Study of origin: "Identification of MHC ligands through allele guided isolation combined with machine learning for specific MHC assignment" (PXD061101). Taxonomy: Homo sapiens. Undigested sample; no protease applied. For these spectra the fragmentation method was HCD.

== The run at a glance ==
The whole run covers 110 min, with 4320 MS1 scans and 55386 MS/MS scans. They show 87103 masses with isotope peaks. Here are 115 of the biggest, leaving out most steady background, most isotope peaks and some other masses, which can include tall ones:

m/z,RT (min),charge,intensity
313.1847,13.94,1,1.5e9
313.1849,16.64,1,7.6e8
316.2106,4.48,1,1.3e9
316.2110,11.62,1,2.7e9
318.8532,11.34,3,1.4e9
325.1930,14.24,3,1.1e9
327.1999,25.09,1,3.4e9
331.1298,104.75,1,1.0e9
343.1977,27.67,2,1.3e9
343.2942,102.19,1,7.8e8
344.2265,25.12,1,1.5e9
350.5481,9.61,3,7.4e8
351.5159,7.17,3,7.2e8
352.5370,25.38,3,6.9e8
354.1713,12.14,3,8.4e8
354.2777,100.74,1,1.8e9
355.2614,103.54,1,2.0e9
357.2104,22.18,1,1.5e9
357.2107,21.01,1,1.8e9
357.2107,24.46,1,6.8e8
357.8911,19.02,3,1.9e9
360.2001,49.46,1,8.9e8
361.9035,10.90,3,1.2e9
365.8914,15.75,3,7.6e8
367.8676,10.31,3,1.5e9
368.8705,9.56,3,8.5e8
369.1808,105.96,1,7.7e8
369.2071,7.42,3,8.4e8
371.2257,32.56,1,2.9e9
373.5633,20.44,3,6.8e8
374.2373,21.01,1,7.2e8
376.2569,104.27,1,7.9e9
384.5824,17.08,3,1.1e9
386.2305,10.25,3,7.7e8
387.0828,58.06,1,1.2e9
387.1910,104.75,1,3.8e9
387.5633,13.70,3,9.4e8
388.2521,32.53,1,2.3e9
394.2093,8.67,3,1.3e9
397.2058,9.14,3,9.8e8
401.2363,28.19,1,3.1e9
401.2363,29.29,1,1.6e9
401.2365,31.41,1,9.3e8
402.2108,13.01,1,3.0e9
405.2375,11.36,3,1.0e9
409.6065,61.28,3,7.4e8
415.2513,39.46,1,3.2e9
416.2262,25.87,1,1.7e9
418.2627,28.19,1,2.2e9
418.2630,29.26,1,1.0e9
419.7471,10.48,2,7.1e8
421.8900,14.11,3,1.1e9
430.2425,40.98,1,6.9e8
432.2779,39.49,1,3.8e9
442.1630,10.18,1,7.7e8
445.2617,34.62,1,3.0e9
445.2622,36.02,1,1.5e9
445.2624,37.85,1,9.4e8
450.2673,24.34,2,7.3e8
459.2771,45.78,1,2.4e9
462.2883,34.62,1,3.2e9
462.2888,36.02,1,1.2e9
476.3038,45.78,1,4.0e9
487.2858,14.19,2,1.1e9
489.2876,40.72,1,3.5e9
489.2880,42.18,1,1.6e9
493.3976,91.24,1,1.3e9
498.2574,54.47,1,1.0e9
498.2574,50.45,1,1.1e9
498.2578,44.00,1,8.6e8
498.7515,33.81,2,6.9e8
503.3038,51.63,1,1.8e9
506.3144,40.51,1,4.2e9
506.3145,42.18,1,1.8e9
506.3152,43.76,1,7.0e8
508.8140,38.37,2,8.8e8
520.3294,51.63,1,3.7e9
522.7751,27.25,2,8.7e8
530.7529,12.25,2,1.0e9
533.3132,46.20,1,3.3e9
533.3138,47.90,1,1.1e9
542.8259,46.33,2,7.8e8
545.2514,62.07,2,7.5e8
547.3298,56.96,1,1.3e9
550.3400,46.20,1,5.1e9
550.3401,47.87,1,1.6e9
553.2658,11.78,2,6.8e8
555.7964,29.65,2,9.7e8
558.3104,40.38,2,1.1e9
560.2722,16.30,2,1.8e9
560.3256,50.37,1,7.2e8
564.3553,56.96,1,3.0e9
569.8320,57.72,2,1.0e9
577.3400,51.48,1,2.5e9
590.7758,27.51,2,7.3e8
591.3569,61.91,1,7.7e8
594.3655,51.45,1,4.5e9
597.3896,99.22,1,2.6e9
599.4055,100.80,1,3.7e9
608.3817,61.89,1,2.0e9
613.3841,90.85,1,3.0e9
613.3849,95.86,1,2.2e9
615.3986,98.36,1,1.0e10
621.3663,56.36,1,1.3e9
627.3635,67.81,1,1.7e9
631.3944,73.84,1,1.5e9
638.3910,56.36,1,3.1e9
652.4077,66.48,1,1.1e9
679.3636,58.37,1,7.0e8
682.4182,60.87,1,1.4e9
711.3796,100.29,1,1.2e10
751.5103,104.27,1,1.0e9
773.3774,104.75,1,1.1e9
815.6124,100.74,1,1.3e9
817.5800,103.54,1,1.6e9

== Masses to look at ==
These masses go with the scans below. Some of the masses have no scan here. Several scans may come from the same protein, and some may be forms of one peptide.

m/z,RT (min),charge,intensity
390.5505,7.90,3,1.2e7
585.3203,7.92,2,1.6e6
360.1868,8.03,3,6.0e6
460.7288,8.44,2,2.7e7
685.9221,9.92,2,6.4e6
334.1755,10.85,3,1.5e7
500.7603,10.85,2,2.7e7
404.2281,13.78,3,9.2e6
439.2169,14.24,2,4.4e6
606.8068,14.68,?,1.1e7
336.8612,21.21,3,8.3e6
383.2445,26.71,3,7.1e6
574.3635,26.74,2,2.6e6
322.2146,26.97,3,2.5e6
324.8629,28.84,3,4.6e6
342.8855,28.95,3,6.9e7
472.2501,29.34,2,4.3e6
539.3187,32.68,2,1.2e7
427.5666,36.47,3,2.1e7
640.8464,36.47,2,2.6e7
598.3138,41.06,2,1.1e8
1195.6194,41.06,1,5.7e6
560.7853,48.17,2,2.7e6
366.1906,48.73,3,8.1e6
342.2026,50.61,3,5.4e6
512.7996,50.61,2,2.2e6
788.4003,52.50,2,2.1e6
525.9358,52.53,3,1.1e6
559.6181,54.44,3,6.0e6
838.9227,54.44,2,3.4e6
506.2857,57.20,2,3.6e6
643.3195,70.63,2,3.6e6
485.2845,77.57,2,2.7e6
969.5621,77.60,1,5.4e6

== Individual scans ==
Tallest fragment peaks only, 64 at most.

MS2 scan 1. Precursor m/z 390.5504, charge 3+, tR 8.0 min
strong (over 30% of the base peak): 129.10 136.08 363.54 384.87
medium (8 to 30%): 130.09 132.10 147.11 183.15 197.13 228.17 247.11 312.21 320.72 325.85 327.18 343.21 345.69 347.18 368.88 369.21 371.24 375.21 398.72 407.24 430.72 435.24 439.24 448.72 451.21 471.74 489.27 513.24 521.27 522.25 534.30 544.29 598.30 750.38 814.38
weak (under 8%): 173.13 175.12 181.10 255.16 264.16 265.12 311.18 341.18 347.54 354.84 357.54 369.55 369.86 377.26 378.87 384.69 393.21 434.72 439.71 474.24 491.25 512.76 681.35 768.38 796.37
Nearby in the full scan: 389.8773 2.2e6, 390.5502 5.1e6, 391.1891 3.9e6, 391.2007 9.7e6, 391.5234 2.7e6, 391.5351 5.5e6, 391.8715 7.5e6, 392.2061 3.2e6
Candidate: KVKSEYM(+15.99)RL (confidence 0.99)
Assigned peaks:
132.10  y1
136.08  immonium Y
228.17  b2
369.21  precursor-CH4SO³⁺
371.24  y3-CH4SO
384.87  precursor-NH3³⁺
435.24  y3
471.74  y7²⁺
489.27  y8-CH4SO²⁺
512.76  y8-NH3²⁺
521.27  y8²⁺
534.30  y4-CH4SO
598.30  y4
750.38  y6-CH4SO
796.37  y6-H2O
814.38  y6

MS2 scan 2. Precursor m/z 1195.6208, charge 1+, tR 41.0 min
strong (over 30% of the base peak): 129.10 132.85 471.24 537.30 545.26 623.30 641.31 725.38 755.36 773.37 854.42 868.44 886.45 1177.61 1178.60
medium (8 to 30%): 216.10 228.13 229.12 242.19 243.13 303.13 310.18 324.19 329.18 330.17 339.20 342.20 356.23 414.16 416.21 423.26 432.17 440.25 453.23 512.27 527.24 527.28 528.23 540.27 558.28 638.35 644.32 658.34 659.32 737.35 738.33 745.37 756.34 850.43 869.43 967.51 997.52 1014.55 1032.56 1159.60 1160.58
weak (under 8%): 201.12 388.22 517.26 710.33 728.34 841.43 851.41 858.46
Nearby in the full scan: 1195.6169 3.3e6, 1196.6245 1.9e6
Candidate: EVIESTNLKY (confidence 0.99)
Assigned peaks:
201.12  a2
216.10  int TN
228.13  int NL
229.12  b2
242.19  int LK
243.13  int IE
303.13  int STN
310.18  y2
329.18  int TNL
330.17  int IES
342.20  b3
356.23  int NLK
416.21  int STNL
423.26  y3
432.17  int ESTN
471.24  b4
537.30  y4
540.27  b5-H2O
558.28  b5
638.35  y5
641.31  b6-H2O
659.32  b6
725.38  y6
745.37  a7
755.36  b7-H2O
756.34  b7-NH3
773.37  b7
854.42  y7
858.46  a8
868.44  b8-H2O
869.43  b8-NH3
886.45  b8
967.51  y8
997.52  b9-NH3
1014.55  b9
1177.61  precursor-H2O
1178.60  precursor-NH3

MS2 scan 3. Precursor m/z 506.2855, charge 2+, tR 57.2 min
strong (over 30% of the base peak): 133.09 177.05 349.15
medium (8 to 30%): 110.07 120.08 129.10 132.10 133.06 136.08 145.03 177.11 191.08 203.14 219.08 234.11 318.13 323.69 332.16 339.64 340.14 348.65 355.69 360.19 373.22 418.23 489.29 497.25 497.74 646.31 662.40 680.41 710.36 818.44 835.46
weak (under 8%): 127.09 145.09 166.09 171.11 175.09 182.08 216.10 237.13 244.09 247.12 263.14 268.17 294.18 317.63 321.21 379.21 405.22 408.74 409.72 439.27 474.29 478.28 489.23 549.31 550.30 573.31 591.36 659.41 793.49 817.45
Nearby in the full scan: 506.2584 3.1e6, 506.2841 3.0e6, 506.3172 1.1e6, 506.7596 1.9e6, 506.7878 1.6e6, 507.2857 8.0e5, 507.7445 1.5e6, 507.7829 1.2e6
Candidate: M(+15.99)ALLQHVAL (confidence 0.99)
Assigned peaks:
110.07  immonium H
132.10  y1
191.08  a2
203.14  y2
219.08  b2
268.17  b3-CH4SO
332.16  b3
355.69  b6²⁺
379.21  int LQH
405.22  b7²⁺
439.27  y4
474.29  precursor-CH4SO²⁺
478.28  int LQHV
550.30  y5-NH3
573.31  b5
680.41  y6
710.36  b6
793.49  y7

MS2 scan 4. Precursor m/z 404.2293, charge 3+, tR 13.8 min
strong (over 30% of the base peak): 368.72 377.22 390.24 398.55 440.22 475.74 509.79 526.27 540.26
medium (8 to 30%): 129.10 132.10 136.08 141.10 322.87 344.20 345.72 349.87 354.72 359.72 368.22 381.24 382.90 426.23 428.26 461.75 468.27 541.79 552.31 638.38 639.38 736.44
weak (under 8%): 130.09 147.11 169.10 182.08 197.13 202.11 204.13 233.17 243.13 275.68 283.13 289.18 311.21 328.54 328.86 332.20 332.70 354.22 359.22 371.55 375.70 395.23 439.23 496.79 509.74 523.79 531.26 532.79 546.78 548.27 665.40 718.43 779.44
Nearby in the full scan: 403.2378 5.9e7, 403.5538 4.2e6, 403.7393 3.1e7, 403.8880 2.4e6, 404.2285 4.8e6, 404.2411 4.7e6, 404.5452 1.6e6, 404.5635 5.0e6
Candidate: KM(+15.99)RGGLLRTY (confidence 0.90)
Assigned peaks:
136.08  immonium Y
182.08  y1
283.13  y2
382.90  precursor-CH4SO³⁺
398.55  precursor-NH3³⁺
439.23  y3
468.27  y8²⁺
509.79  y9-CH4SO²⁺
532.79  y9-H2O²⁺
541.79  y9²⁺
552.31  y4
665.40  y5
779.44  y7

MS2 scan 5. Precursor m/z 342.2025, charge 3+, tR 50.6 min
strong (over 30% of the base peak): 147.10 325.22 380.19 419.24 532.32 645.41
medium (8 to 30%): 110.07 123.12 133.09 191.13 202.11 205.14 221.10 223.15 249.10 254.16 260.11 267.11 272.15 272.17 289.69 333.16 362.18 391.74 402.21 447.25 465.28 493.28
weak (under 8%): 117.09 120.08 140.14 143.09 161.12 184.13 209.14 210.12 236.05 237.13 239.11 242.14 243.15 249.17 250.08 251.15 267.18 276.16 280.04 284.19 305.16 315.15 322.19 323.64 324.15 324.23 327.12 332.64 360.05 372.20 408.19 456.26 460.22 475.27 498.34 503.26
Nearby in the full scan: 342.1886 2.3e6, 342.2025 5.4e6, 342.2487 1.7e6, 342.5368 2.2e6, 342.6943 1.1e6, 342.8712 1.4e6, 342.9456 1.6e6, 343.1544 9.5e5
Candidate: LEHIIPRF (confidence 0.98)
Assigned peaks:
110.07  immonium H
120.08  immonium F
210.12  y3²⁺
305.16  y2-NH3
322.19  y2
324.23  int IIP
362.18  b3-H2O
380.19  b3
391.74  y6²⁺
402.21  y3-NH3
419.24  y3
447.25  y7-H2O²⁺
456.26  y7²⁺
465.28  a4
475.27  b4-H2O
493.28  b4
532.32  y4
645.41  y5

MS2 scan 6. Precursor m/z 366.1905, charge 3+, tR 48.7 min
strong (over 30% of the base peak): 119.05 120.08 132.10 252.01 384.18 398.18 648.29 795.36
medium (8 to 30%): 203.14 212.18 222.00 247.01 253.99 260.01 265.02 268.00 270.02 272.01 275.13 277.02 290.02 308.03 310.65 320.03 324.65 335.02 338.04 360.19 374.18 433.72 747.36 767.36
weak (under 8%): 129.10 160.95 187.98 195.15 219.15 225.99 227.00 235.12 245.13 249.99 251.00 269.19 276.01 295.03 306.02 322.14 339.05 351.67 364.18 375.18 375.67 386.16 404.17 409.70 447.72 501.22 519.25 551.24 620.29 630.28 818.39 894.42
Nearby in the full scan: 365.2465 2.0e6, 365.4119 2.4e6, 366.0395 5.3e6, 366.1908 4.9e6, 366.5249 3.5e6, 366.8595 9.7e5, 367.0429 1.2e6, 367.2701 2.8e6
Candidate: FPHHEFVAL (confidence 0.99)
Assigned peaks:
120.08  immonium F
132.10  y1
203.14  y2
245.13  b2
324.65  b5²⁺
360.19  precursor-H2O³⁺
364.18  b3-H2O
386.16  int HHE-H2O
398.18  b6²⁺
404.17  int HHE
447.72  b7²⁺
501.22  int PHHE
519.25  b4
551.24  int HHEF
620.29  a5
630.28  b5-H2O
648.29  b5
747.36  int PHHEFV
767.36  a6
795.36  b6
894.42  b7

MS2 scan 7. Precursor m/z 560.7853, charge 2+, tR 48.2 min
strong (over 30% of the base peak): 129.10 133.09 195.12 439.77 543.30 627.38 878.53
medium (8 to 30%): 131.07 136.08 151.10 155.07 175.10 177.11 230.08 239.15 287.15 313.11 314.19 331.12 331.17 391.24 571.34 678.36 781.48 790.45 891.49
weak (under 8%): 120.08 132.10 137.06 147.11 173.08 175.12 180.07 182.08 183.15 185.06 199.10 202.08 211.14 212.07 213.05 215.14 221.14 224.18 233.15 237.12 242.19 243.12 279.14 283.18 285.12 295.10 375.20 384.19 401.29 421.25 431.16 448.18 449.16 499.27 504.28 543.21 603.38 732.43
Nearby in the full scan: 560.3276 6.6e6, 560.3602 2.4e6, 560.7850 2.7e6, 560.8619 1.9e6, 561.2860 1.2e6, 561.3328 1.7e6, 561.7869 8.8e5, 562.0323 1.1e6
Candidate: DNTYPEILR (confidence 0.99)
Assigned peaks:
136.08  immonium Y
175.12  y1
202.08  a2
212.07  b2-H2O
213.05  b2-NH3
230.08  b2
313.11  b3-H2O
314.19  y5²⁺
331.12  b3
401.29  y3
627.38  y5
790.45  y6
891.49  y7

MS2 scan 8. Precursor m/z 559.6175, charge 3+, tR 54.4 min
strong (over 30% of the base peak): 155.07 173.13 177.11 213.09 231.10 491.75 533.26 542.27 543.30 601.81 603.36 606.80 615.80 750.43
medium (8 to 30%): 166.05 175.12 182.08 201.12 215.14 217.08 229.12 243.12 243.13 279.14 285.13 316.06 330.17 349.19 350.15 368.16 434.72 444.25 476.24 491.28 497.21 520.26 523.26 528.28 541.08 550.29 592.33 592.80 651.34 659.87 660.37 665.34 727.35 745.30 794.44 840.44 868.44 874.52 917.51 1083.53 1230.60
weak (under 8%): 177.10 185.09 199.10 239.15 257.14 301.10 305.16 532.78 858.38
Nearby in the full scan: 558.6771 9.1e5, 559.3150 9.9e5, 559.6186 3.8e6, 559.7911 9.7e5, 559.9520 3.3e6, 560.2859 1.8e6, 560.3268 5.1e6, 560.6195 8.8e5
Candidate: NAIRHFENTFVVET (confidence 0.90)
Assigned peaks:
231.10  y2-H2O
330.17  y3-H2O
434.72  b7²⁺
491.75  b8²⁺
533.26  b9-H2O²⁺
542.27  b9²⁺
592.33  b5
606.80  b10-H2O²⁺
615.80  b10²⁺
665.34  b11²⁺
840.44  a7
868.44  b7
1083.53  b9
1230.60  b10

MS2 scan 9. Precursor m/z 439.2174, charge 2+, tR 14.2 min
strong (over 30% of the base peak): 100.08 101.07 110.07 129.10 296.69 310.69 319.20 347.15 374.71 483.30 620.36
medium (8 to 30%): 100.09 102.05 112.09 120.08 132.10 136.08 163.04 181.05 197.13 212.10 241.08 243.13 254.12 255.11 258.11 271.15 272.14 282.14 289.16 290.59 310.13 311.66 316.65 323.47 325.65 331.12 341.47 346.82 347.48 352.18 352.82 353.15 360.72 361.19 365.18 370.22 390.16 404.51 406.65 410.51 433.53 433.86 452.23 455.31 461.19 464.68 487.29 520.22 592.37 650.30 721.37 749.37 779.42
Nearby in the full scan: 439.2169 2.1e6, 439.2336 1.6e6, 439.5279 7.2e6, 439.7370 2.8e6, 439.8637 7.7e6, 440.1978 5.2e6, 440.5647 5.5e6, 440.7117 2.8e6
Candidate: unidentified

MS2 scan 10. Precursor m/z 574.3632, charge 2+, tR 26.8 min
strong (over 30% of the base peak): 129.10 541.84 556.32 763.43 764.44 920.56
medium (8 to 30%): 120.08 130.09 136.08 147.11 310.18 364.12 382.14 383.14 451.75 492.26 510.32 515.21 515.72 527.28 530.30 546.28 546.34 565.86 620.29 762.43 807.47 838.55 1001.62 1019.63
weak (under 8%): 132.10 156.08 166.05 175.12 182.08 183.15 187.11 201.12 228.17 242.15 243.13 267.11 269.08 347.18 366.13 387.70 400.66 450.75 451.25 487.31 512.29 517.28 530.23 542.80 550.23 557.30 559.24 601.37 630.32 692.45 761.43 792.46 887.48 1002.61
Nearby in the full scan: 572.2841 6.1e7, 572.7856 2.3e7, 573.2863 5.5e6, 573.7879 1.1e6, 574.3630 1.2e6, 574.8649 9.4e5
Candidate: KVIDRILYK (confidence 0.99)
Assigned peaks:
129.10  y1-H2O
130.09  y1-NH3
136.08  immonium Y
147.11  y1
228.17  b2
310.18  y2
510.32  y8²⁺
692.45  y5
807.47  y6
838.55  b7
920.56  y7
1001.62  b8
1002.61  y8-NH3
1019.63  y8

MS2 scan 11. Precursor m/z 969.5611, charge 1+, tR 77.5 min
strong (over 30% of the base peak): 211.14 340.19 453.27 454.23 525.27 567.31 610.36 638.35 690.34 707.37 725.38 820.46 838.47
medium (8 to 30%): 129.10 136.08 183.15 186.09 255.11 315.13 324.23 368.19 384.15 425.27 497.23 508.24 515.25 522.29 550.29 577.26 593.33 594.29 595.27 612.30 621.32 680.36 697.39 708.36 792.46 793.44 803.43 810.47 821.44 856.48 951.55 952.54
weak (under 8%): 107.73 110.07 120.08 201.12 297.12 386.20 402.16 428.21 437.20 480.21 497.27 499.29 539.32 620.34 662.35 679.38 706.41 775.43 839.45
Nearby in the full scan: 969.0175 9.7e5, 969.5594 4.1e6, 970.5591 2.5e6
Candidate: LPLENASIL (confidence 0.99)
Assigned peaks:
183.15  a2
186.09  int NA
201.12  int SI
211.14  b2
297.12  int ENA-H2O
315.13  int ENA
324.23  b3
340.19  int PLE
386.20  int NASI
402.16  int ENAS
425.27  a4
428.21  int LENA
453.27  b4
454.23  int PLEN
499.29  y5-H2O
525.27  int PLENA
539.32  a5
550.29  b5-NH3
567.31  b5
610.36  a6
612.30  int PLENAS
620.34  b6-H2O
621.32  b6-NH3
638.35  b6
697.39  a7
707.37  b7-H2O
708.36  b7-NH3
725.38  b7
810.47  a8
820.46  b8-H2O
821.44  b8-NH3
838.47  b8
839.45  y8-NH3
856.48  y8
951.55  precursor-H2O
952.54  precursor-NH3

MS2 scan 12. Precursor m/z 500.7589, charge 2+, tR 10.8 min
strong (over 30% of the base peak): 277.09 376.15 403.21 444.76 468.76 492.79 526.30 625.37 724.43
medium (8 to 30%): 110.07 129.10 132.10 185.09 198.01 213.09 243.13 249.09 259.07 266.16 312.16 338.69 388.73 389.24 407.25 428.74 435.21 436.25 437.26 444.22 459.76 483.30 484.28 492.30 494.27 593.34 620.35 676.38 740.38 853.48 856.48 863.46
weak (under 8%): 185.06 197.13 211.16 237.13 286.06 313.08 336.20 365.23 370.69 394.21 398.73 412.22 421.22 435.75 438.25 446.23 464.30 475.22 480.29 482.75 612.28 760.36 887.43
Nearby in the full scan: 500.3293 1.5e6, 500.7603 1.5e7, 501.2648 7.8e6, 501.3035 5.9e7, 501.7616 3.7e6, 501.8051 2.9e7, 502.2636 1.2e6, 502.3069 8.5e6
Candidate: M(+15.99)EVVHKEL (confidence 0.99)
Assigned peaks:
110.07  immonium H
132.10  y1
213.09  b2-CH4SO
243.13  y2-H2O
249.09  a2
259.07  b2-H2O
277.09  b2
312.16  b3-CH4SO
336.20  int VVH
365.23  int VHK
370.69  b6²⁺
376.15  b3
389.24  y3
435.21  b7²⁺
464.30  int VVHK
468.76  precursor-CH4SO²⁺
475.22  b4
494.27  int VHKE
526.30  y4
612.28  b5
625.37  y5
676.38  b6-CH4SO
724.43  y6
740.38  b6
853.48  y7

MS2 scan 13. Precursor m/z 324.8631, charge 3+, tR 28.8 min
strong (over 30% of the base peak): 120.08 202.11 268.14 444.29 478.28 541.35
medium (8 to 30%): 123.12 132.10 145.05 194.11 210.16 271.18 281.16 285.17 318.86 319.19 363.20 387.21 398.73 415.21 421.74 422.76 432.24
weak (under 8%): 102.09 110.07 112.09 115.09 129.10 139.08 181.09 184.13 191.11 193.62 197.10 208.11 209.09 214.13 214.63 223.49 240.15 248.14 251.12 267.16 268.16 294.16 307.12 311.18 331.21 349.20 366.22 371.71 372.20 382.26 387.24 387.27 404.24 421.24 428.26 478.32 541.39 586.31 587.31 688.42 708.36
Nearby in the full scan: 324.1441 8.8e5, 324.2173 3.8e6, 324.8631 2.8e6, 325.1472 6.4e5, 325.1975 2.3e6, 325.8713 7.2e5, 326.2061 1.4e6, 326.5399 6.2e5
Candidate: QRFPGRVL (confidence 0.99)
Assigned peaks:
112.09  immonium R-NH3
120.08  immonium F
132.10  y1
208.11  b3-NH3²⁺
214.13  int GR
267.16  b2-H2O
268.14  b2-NH3
271.18  y5²⁺
285.17  b2
311.18  int PGR
318.86  precursor-H2O³⁺
319.19  precursor-NH3³⁺
363.20  b6-NH3²⁺
371.71  b6²⁺
387.27  y3
404.24  a3
415.21  b3-NH3
421.24  b7²⁺
422.76  y7²⁺
432.24  b3
444.29  y4
541.35  y5
586.31  b5
688.42  y6

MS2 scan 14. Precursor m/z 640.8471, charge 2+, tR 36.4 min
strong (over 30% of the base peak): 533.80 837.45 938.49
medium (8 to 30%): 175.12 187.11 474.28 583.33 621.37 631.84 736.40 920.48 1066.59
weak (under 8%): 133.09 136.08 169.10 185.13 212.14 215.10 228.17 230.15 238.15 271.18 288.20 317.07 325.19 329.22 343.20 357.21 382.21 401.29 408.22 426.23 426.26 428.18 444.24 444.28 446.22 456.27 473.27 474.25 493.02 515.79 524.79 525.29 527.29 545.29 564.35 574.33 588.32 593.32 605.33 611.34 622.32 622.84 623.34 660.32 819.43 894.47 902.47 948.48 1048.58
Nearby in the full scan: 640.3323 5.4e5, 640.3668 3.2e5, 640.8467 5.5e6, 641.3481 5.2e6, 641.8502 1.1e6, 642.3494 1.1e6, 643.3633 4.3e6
Candidate: DVKTTDGYLLR (confidence 0.99)
Assigned peaks:
136.08  immonium Y
175.12  y1
187.11  a2
212.14  int KT-H2O
215.10  b2
228.17  int VK
230.15  int KT
271.18  y2-NH3
288.20  y2
325.19  b3-H2O
329.22  int VKT
343.20  b3
401.29  y3
426.23  b4-H2O
444.24  b4
446.22  int KTTD
524.79  y9-H2O²⁺
525.29  y9-NH3²⁺
527.29  b5-H2O
533.80  y9²⁺
545.29  b5
564.35  y4
574.33  y10-H2O²⁺
583.33  y10²⁺
621.37  y5
631.84  precursor-H2O²⁺
660.32  b6
736.40  y6
819.43  y7-H2O
837.45  y7
920.48  y8-H2O
938.49  y8
1048.58  y9-H2O
1066.59  y9

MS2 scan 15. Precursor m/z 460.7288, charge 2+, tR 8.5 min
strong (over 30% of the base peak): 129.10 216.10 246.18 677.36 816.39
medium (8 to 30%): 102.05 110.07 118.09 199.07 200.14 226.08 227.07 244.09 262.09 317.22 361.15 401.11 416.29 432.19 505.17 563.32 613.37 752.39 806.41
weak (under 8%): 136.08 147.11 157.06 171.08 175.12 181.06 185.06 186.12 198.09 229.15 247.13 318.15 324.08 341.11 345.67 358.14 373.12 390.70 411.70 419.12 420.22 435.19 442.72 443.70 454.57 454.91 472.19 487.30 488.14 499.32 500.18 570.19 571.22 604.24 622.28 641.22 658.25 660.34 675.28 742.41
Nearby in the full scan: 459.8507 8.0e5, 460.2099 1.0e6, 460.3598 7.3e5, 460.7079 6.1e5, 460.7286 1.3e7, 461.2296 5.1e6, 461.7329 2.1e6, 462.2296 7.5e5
Candidate: NENM(+15.99)VAKV (confidence 0.99)
Assigned peaks:
102.05  immonium E
118.09  y1
200.14  int AK
216.10  a2
226.08  b2-H2O
227.07  b2-NH3
229.15  y2-NH3
244.09  b2
246.18  y2
262.09  int NM(+15.99)
317.22  y3
318.15  int M(+15.99)VA
341.11  b3-NH3
358.14  b3
361.15  int NM(+15.99)V
416.29  y4
432.19  int NM(+15.99)VA
488.14  b4-NH3
499.32  y5-CH4SO
505.17  b4
563.32  y5
604.24  b5
613.37  y6-CH4SO
658.25  b6-NH3
660.34  y6-NH3
675.28  b6
677.36  y6
742.41  y7-CH4SO
806.41  y7

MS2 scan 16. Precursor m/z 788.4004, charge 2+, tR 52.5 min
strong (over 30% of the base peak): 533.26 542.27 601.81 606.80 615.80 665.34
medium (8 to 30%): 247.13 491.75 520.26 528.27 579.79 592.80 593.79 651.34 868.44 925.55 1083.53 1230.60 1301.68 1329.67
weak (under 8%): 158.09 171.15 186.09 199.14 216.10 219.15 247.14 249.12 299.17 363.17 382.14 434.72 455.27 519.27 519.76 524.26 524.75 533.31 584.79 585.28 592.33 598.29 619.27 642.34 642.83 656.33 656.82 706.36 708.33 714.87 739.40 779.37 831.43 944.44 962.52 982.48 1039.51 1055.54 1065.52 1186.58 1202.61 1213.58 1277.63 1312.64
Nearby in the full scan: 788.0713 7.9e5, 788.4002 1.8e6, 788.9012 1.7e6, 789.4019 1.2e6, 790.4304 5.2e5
Relative to scan 8, this peptide measures about 101.04 Da lighter. Shared peaks include scan 8's b7, b7²⁺, b8²⁺, b9, b9²⁺, b10, b10²⁺ and b11²⁺.
Candidate: NAIRHFENTFVVE (confidence 0.99)
Assigned peaks:
158.09  a2
171.15  int VV-CO
186.09  b2
199.14  int VV
216.10  int NT
219.15  int FV-CO
247.13  y2
247.14  int FV
249.12  int TF
299.17  b3
363.17  int NTF
434.72  b7²⁺
455.27  b4
491.75  b8²⁺
533.26  b9-H2O²⁺
542.27  b9²⁺
592.33  b5
606.80  b10-H2O²⁺
615.80  b10²⁺
656.33  b11-H2O²⁺
656.82  b11-NH3²⁺
665.34  b11²⁺
706.36  b12-NH3²⁺
714.87  b12²⁺
739.40  b6
868.44  b7
982.48  b8
1055.54  a9
1065.52  b9-H2O
1083.53  b9
1202.61  a10
1230.60  b10
1277.63  y10
1301.68  a11
1312.64  b11-NH3
1329.67  b11

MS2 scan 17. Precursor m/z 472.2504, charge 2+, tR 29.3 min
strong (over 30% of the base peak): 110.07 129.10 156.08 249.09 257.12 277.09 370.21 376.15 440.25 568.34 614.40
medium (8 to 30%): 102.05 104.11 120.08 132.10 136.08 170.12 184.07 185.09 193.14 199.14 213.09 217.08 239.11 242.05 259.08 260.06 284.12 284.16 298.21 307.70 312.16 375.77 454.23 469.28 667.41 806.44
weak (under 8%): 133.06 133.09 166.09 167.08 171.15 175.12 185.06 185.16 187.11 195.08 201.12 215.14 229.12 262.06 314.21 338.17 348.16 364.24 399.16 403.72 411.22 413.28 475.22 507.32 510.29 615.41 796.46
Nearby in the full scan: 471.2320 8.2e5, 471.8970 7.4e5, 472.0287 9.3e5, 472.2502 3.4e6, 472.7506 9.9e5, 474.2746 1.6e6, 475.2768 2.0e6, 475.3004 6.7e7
Candidate: M(+15.99)EVVVITH (confidence 0.99)
Assigned peaks:
102.05  immonium E
110.07  immonium H
156.08  y1
171.15  int VV-CO
199.14  int VV
201.12  int EV-CO
213.09  b2-CH4SO
215.14  int IT
229.12  int EV
239.11  y2-H2O
249.09  a2
257.12  y2
259.08  b2-H2O
277.09  b2
298.21  int VVV
312.16  b3-CH4SO
314.21  int VIT
348.16  a3
370.21  y3
376.15  b3
411.22  b4-CH4SO
413.28  int VVIT
440.25  precursor-CH4SO²⁺
469.28  y4
475.22  b4
510.29  b5-CH4SO
568.34  y5
667.41  y6
796.46  y7

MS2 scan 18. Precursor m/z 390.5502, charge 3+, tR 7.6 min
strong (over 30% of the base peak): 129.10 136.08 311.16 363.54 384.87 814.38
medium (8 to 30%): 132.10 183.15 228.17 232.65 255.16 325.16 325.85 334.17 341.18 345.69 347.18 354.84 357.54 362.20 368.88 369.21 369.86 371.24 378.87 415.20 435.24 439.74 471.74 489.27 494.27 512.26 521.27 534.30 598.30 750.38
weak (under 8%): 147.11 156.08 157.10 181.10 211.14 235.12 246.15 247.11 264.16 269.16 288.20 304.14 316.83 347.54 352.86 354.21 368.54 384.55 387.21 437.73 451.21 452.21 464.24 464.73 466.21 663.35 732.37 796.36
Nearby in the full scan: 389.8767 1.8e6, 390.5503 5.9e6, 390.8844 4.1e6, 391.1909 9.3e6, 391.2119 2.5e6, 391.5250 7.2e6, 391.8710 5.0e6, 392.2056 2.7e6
The same precursor as scan 1 and at about the same time. Recurring here: that scan's b2, y1, y3, y4, y6, y7²⁺ and y8²⁺.
Candidate: KVKSEYM(+15.99)RL (confidence 0.99)
Assigned peaks:
132.10  y1
136.08  immonium Y
211.14  b2-NH3
228.17  b2
288.20  y2
371.24  y3-CH4SO
384.87  precursor-NH3³⁺
435.24  y3
439.74  y7-CH4SO²⁺
471.74  y7²⁺
489.27  y8-CH4SO²⁺
521.27  y8²⁺
534.30  y4-CH4SO
598.30  y4
663.35  y5-CH4SO
750.38  y6-CH4SO
796.36  y6-H2O
814.38  y6

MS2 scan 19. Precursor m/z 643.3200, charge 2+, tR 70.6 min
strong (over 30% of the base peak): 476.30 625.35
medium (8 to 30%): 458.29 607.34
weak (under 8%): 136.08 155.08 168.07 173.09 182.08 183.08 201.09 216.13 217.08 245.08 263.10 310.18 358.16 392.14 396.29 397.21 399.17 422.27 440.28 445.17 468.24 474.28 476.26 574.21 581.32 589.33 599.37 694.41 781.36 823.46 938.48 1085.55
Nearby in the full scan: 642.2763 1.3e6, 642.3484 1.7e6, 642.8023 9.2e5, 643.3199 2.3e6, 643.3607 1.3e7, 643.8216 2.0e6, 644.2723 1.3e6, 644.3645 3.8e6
Candidate: EAFDELLASKY (confidence 0.90)
Assigned peaks:
136.08  immonium Y
173.09  a2
182.08  y1
183.08  b2-H2O
201.09  b2
310.18  y2
397.21  y3
445.17  b4-H2O
468.24  y4
574.21  b5-H2O
581.32  y5
694.41  y6
823.46  y7
938.48  y8
1085.55  y9

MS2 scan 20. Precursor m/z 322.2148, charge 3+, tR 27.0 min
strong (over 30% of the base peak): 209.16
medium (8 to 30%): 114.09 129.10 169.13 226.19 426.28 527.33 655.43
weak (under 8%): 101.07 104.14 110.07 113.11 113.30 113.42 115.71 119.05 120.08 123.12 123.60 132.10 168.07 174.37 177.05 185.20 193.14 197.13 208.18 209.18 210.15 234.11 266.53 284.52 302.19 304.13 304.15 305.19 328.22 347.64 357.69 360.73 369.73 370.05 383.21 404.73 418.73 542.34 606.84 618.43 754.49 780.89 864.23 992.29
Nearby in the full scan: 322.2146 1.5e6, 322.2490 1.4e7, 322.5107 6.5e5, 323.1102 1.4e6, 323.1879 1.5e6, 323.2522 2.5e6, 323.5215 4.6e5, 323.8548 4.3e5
Candidate: LPVKPRAAL (confidence 0.90)
Assigned peaks:
114.09  y1-H2O
132.10  y1
284.52  y8³⁺
328.22  y6²⁺
426.28  y8²⁺
527.33  y5
655.43  y6
754.49  y7

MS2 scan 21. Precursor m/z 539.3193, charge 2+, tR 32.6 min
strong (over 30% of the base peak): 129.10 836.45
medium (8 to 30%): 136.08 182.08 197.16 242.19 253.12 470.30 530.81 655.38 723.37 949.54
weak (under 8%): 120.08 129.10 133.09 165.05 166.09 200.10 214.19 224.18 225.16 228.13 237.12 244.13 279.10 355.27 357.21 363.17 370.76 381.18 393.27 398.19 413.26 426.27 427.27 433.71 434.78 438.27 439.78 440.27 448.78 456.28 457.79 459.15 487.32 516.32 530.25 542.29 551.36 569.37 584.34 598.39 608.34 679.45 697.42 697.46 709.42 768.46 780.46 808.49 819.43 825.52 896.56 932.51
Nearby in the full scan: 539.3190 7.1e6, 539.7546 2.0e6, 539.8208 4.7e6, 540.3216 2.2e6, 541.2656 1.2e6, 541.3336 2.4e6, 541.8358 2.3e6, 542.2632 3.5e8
Candidate: KLLDKVQAY (confidence 0.99)
Assigned peaks:
136.08  immonium Y
182.08  y1
200.10  int QA
214.19  a2
224.18  b2-H2O
225.16  b2-NH3
228.13  int VQ
242.19  b2
244.13  int DK
253.12  y2
355.27  b3
357.21  int LDK
363.17  y3-H2O
381.18  y3
413.26  b7²⁺
427.27  int KVQA
439.78  b8-H2O²⁺
440.27  b8-NH3²⁺
448.78  b8²⁺
456.28  int LDKV
470.30  b4
530.81  precursor-NH3²⁺
598.39  b5
608.34  y5
679.45  b6-H2O
697.46  b6
723.37  y6
808.49  b7-NH3
819.43  y7-NH3
825.52  b7
836.45  y7
896.56  b8
932.51  y8-NH3
949.54  y8

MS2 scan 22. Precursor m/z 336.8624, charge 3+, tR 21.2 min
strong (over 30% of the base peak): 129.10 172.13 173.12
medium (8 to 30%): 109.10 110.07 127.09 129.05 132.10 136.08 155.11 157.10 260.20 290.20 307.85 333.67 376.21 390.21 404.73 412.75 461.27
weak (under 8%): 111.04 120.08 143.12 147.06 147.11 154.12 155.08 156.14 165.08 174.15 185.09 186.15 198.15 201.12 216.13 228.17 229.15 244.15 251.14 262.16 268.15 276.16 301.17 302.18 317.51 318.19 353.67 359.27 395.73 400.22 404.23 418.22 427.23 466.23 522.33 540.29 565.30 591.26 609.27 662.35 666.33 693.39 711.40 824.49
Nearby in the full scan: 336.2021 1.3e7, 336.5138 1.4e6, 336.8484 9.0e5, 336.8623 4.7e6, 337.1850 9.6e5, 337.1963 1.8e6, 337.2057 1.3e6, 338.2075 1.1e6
Candidate: SPSSKYVKL (confidence 0.99)
Assigned peaks:
132.10  y1
136.08  immonium Y
157.10  a2
185.09  b2
260.20  y2
307.85  y8³⁺
359.27  y3
404.23  y7-NH3²⁺
412.75  y7²⁺
461.27  y8²⁺
522.33  y4
824.49  y7

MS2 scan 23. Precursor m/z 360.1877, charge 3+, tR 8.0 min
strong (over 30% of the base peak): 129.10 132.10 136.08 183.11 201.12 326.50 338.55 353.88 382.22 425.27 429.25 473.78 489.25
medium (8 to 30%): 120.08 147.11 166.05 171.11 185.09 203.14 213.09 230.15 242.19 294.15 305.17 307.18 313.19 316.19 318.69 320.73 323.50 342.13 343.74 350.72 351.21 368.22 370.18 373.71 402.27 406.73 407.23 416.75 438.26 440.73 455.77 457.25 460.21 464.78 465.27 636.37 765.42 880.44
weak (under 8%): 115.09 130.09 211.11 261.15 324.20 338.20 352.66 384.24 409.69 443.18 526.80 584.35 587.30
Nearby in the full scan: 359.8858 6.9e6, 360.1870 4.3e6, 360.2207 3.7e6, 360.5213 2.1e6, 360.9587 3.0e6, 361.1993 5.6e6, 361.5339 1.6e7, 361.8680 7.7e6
Candidate: TPDETKLKM(+15.99) (confidence 0.90)
Assigned peaks:
166.05  y1
171.11  a2
230.15  y2-CH4SO
294.15  y2
318.69  y5²⁺
326.50  y8³⁺
407.23  y3
440.73  y7²⁺
443.18  b4
457.25  b8²⁺
489.25  y8²⁺
636.37  y5
765.42  y6
880.44  y7

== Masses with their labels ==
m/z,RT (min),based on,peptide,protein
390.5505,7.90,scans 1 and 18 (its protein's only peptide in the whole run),KVKSEYM(+15.99)RL,EZH1 (rests on one peptide)
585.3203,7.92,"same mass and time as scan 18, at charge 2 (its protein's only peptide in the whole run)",KVKSEYM(+15.99)RL,EZH1 (rests on one peptide)
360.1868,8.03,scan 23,TPDETKLKM(+15.99),TRRAP
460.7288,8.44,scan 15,NENM(+15.99)VAKV,RPL10A
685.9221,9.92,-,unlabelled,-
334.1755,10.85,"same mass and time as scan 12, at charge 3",M(+15.99)EVVHKEL,DONSON
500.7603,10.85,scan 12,M(+15.99)EVVHKEL,DONSON
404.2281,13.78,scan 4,KM(+15.99)RGGLLRTY,GJA1
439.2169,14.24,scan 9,unlabelled,-
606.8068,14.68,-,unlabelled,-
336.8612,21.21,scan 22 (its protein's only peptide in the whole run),SPSSKYVKL,KCTD10 (rests on one peptide)
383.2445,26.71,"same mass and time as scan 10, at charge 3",KVIDRILYK,SF3B1
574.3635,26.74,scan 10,KVIDRILYK,SF3B1
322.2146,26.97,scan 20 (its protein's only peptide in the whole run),LPVKPRAAL,RASSF7 (rests on one peptide)
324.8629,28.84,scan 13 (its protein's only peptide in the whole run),QRFPGRVL,THEM6 (rests on one peptide)
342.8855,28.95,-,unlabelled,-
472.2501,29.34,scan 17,M(+15.99)EVVVITH,TRRAP
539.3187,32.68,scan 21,KLLDKVQAY,GJA1
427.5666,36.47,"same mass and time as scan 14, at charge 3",DVKTTDGYLLR,RPS3A
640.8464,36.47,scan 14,DVKTTDGYLLR,RPS3A
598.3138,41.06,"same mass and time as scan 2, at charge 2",EVIESTNLKY,TRRAP
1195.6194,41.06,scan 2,EVIESTNLKY,TRRAP
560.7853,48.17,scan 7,DNTYPEILR,DHX15
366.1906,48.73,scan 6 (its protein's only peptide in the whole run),FPHHEFVAL,DPAGT1 (rests on one peptide)
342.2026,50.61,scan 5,LEHIIPRF,TRRAP
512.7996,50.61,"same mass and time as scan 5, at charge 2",LEHIIPRF,TRRAP
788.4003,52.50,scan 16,NAIRHFENTFVVE,ITM2C
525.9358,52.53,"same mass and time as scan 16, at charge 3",NAIRHFENTFVVE,ITM2C
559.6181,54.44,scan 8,NAIRHFENTFVVET,ITM2C
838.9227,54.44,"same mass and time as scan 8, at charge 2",NAIRHFENTFVVET,ITM2C
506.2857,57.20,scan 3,M(+15.99)ALLQHVAL,ARHGEF1
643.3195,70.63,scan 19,EAFDELLASKY,RGS2
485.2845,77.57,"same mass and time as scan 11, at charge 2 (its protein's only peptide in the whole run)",LPLENASIL,RBM18 (rests on one peptide)
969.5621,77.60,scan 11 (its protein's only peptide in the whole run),LPLENASIL,RBM18 (rests on one peptide)

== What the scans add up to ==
- Scans 2, 5, 17 and 23: 4 peptides of Transformation/transcription domain-associated protein (TRRAP, Q9Y4A5). These scans cover residues 33-41, 62-69, 1475-1482 and 3103-3112 of its 3859 residues.
- Scans 4 and 21: 2 peptides of Gap junction alpha-1 protein (GJA1, P17302). These scans cover residues 9-17 and 146-155 of its 382 residues.
- Scans 8 and 16: 2 peptides of Integral membrane protein 2C (ITM2C, Q9NQX7). These scans cover residues 248-261 of its 267 residues.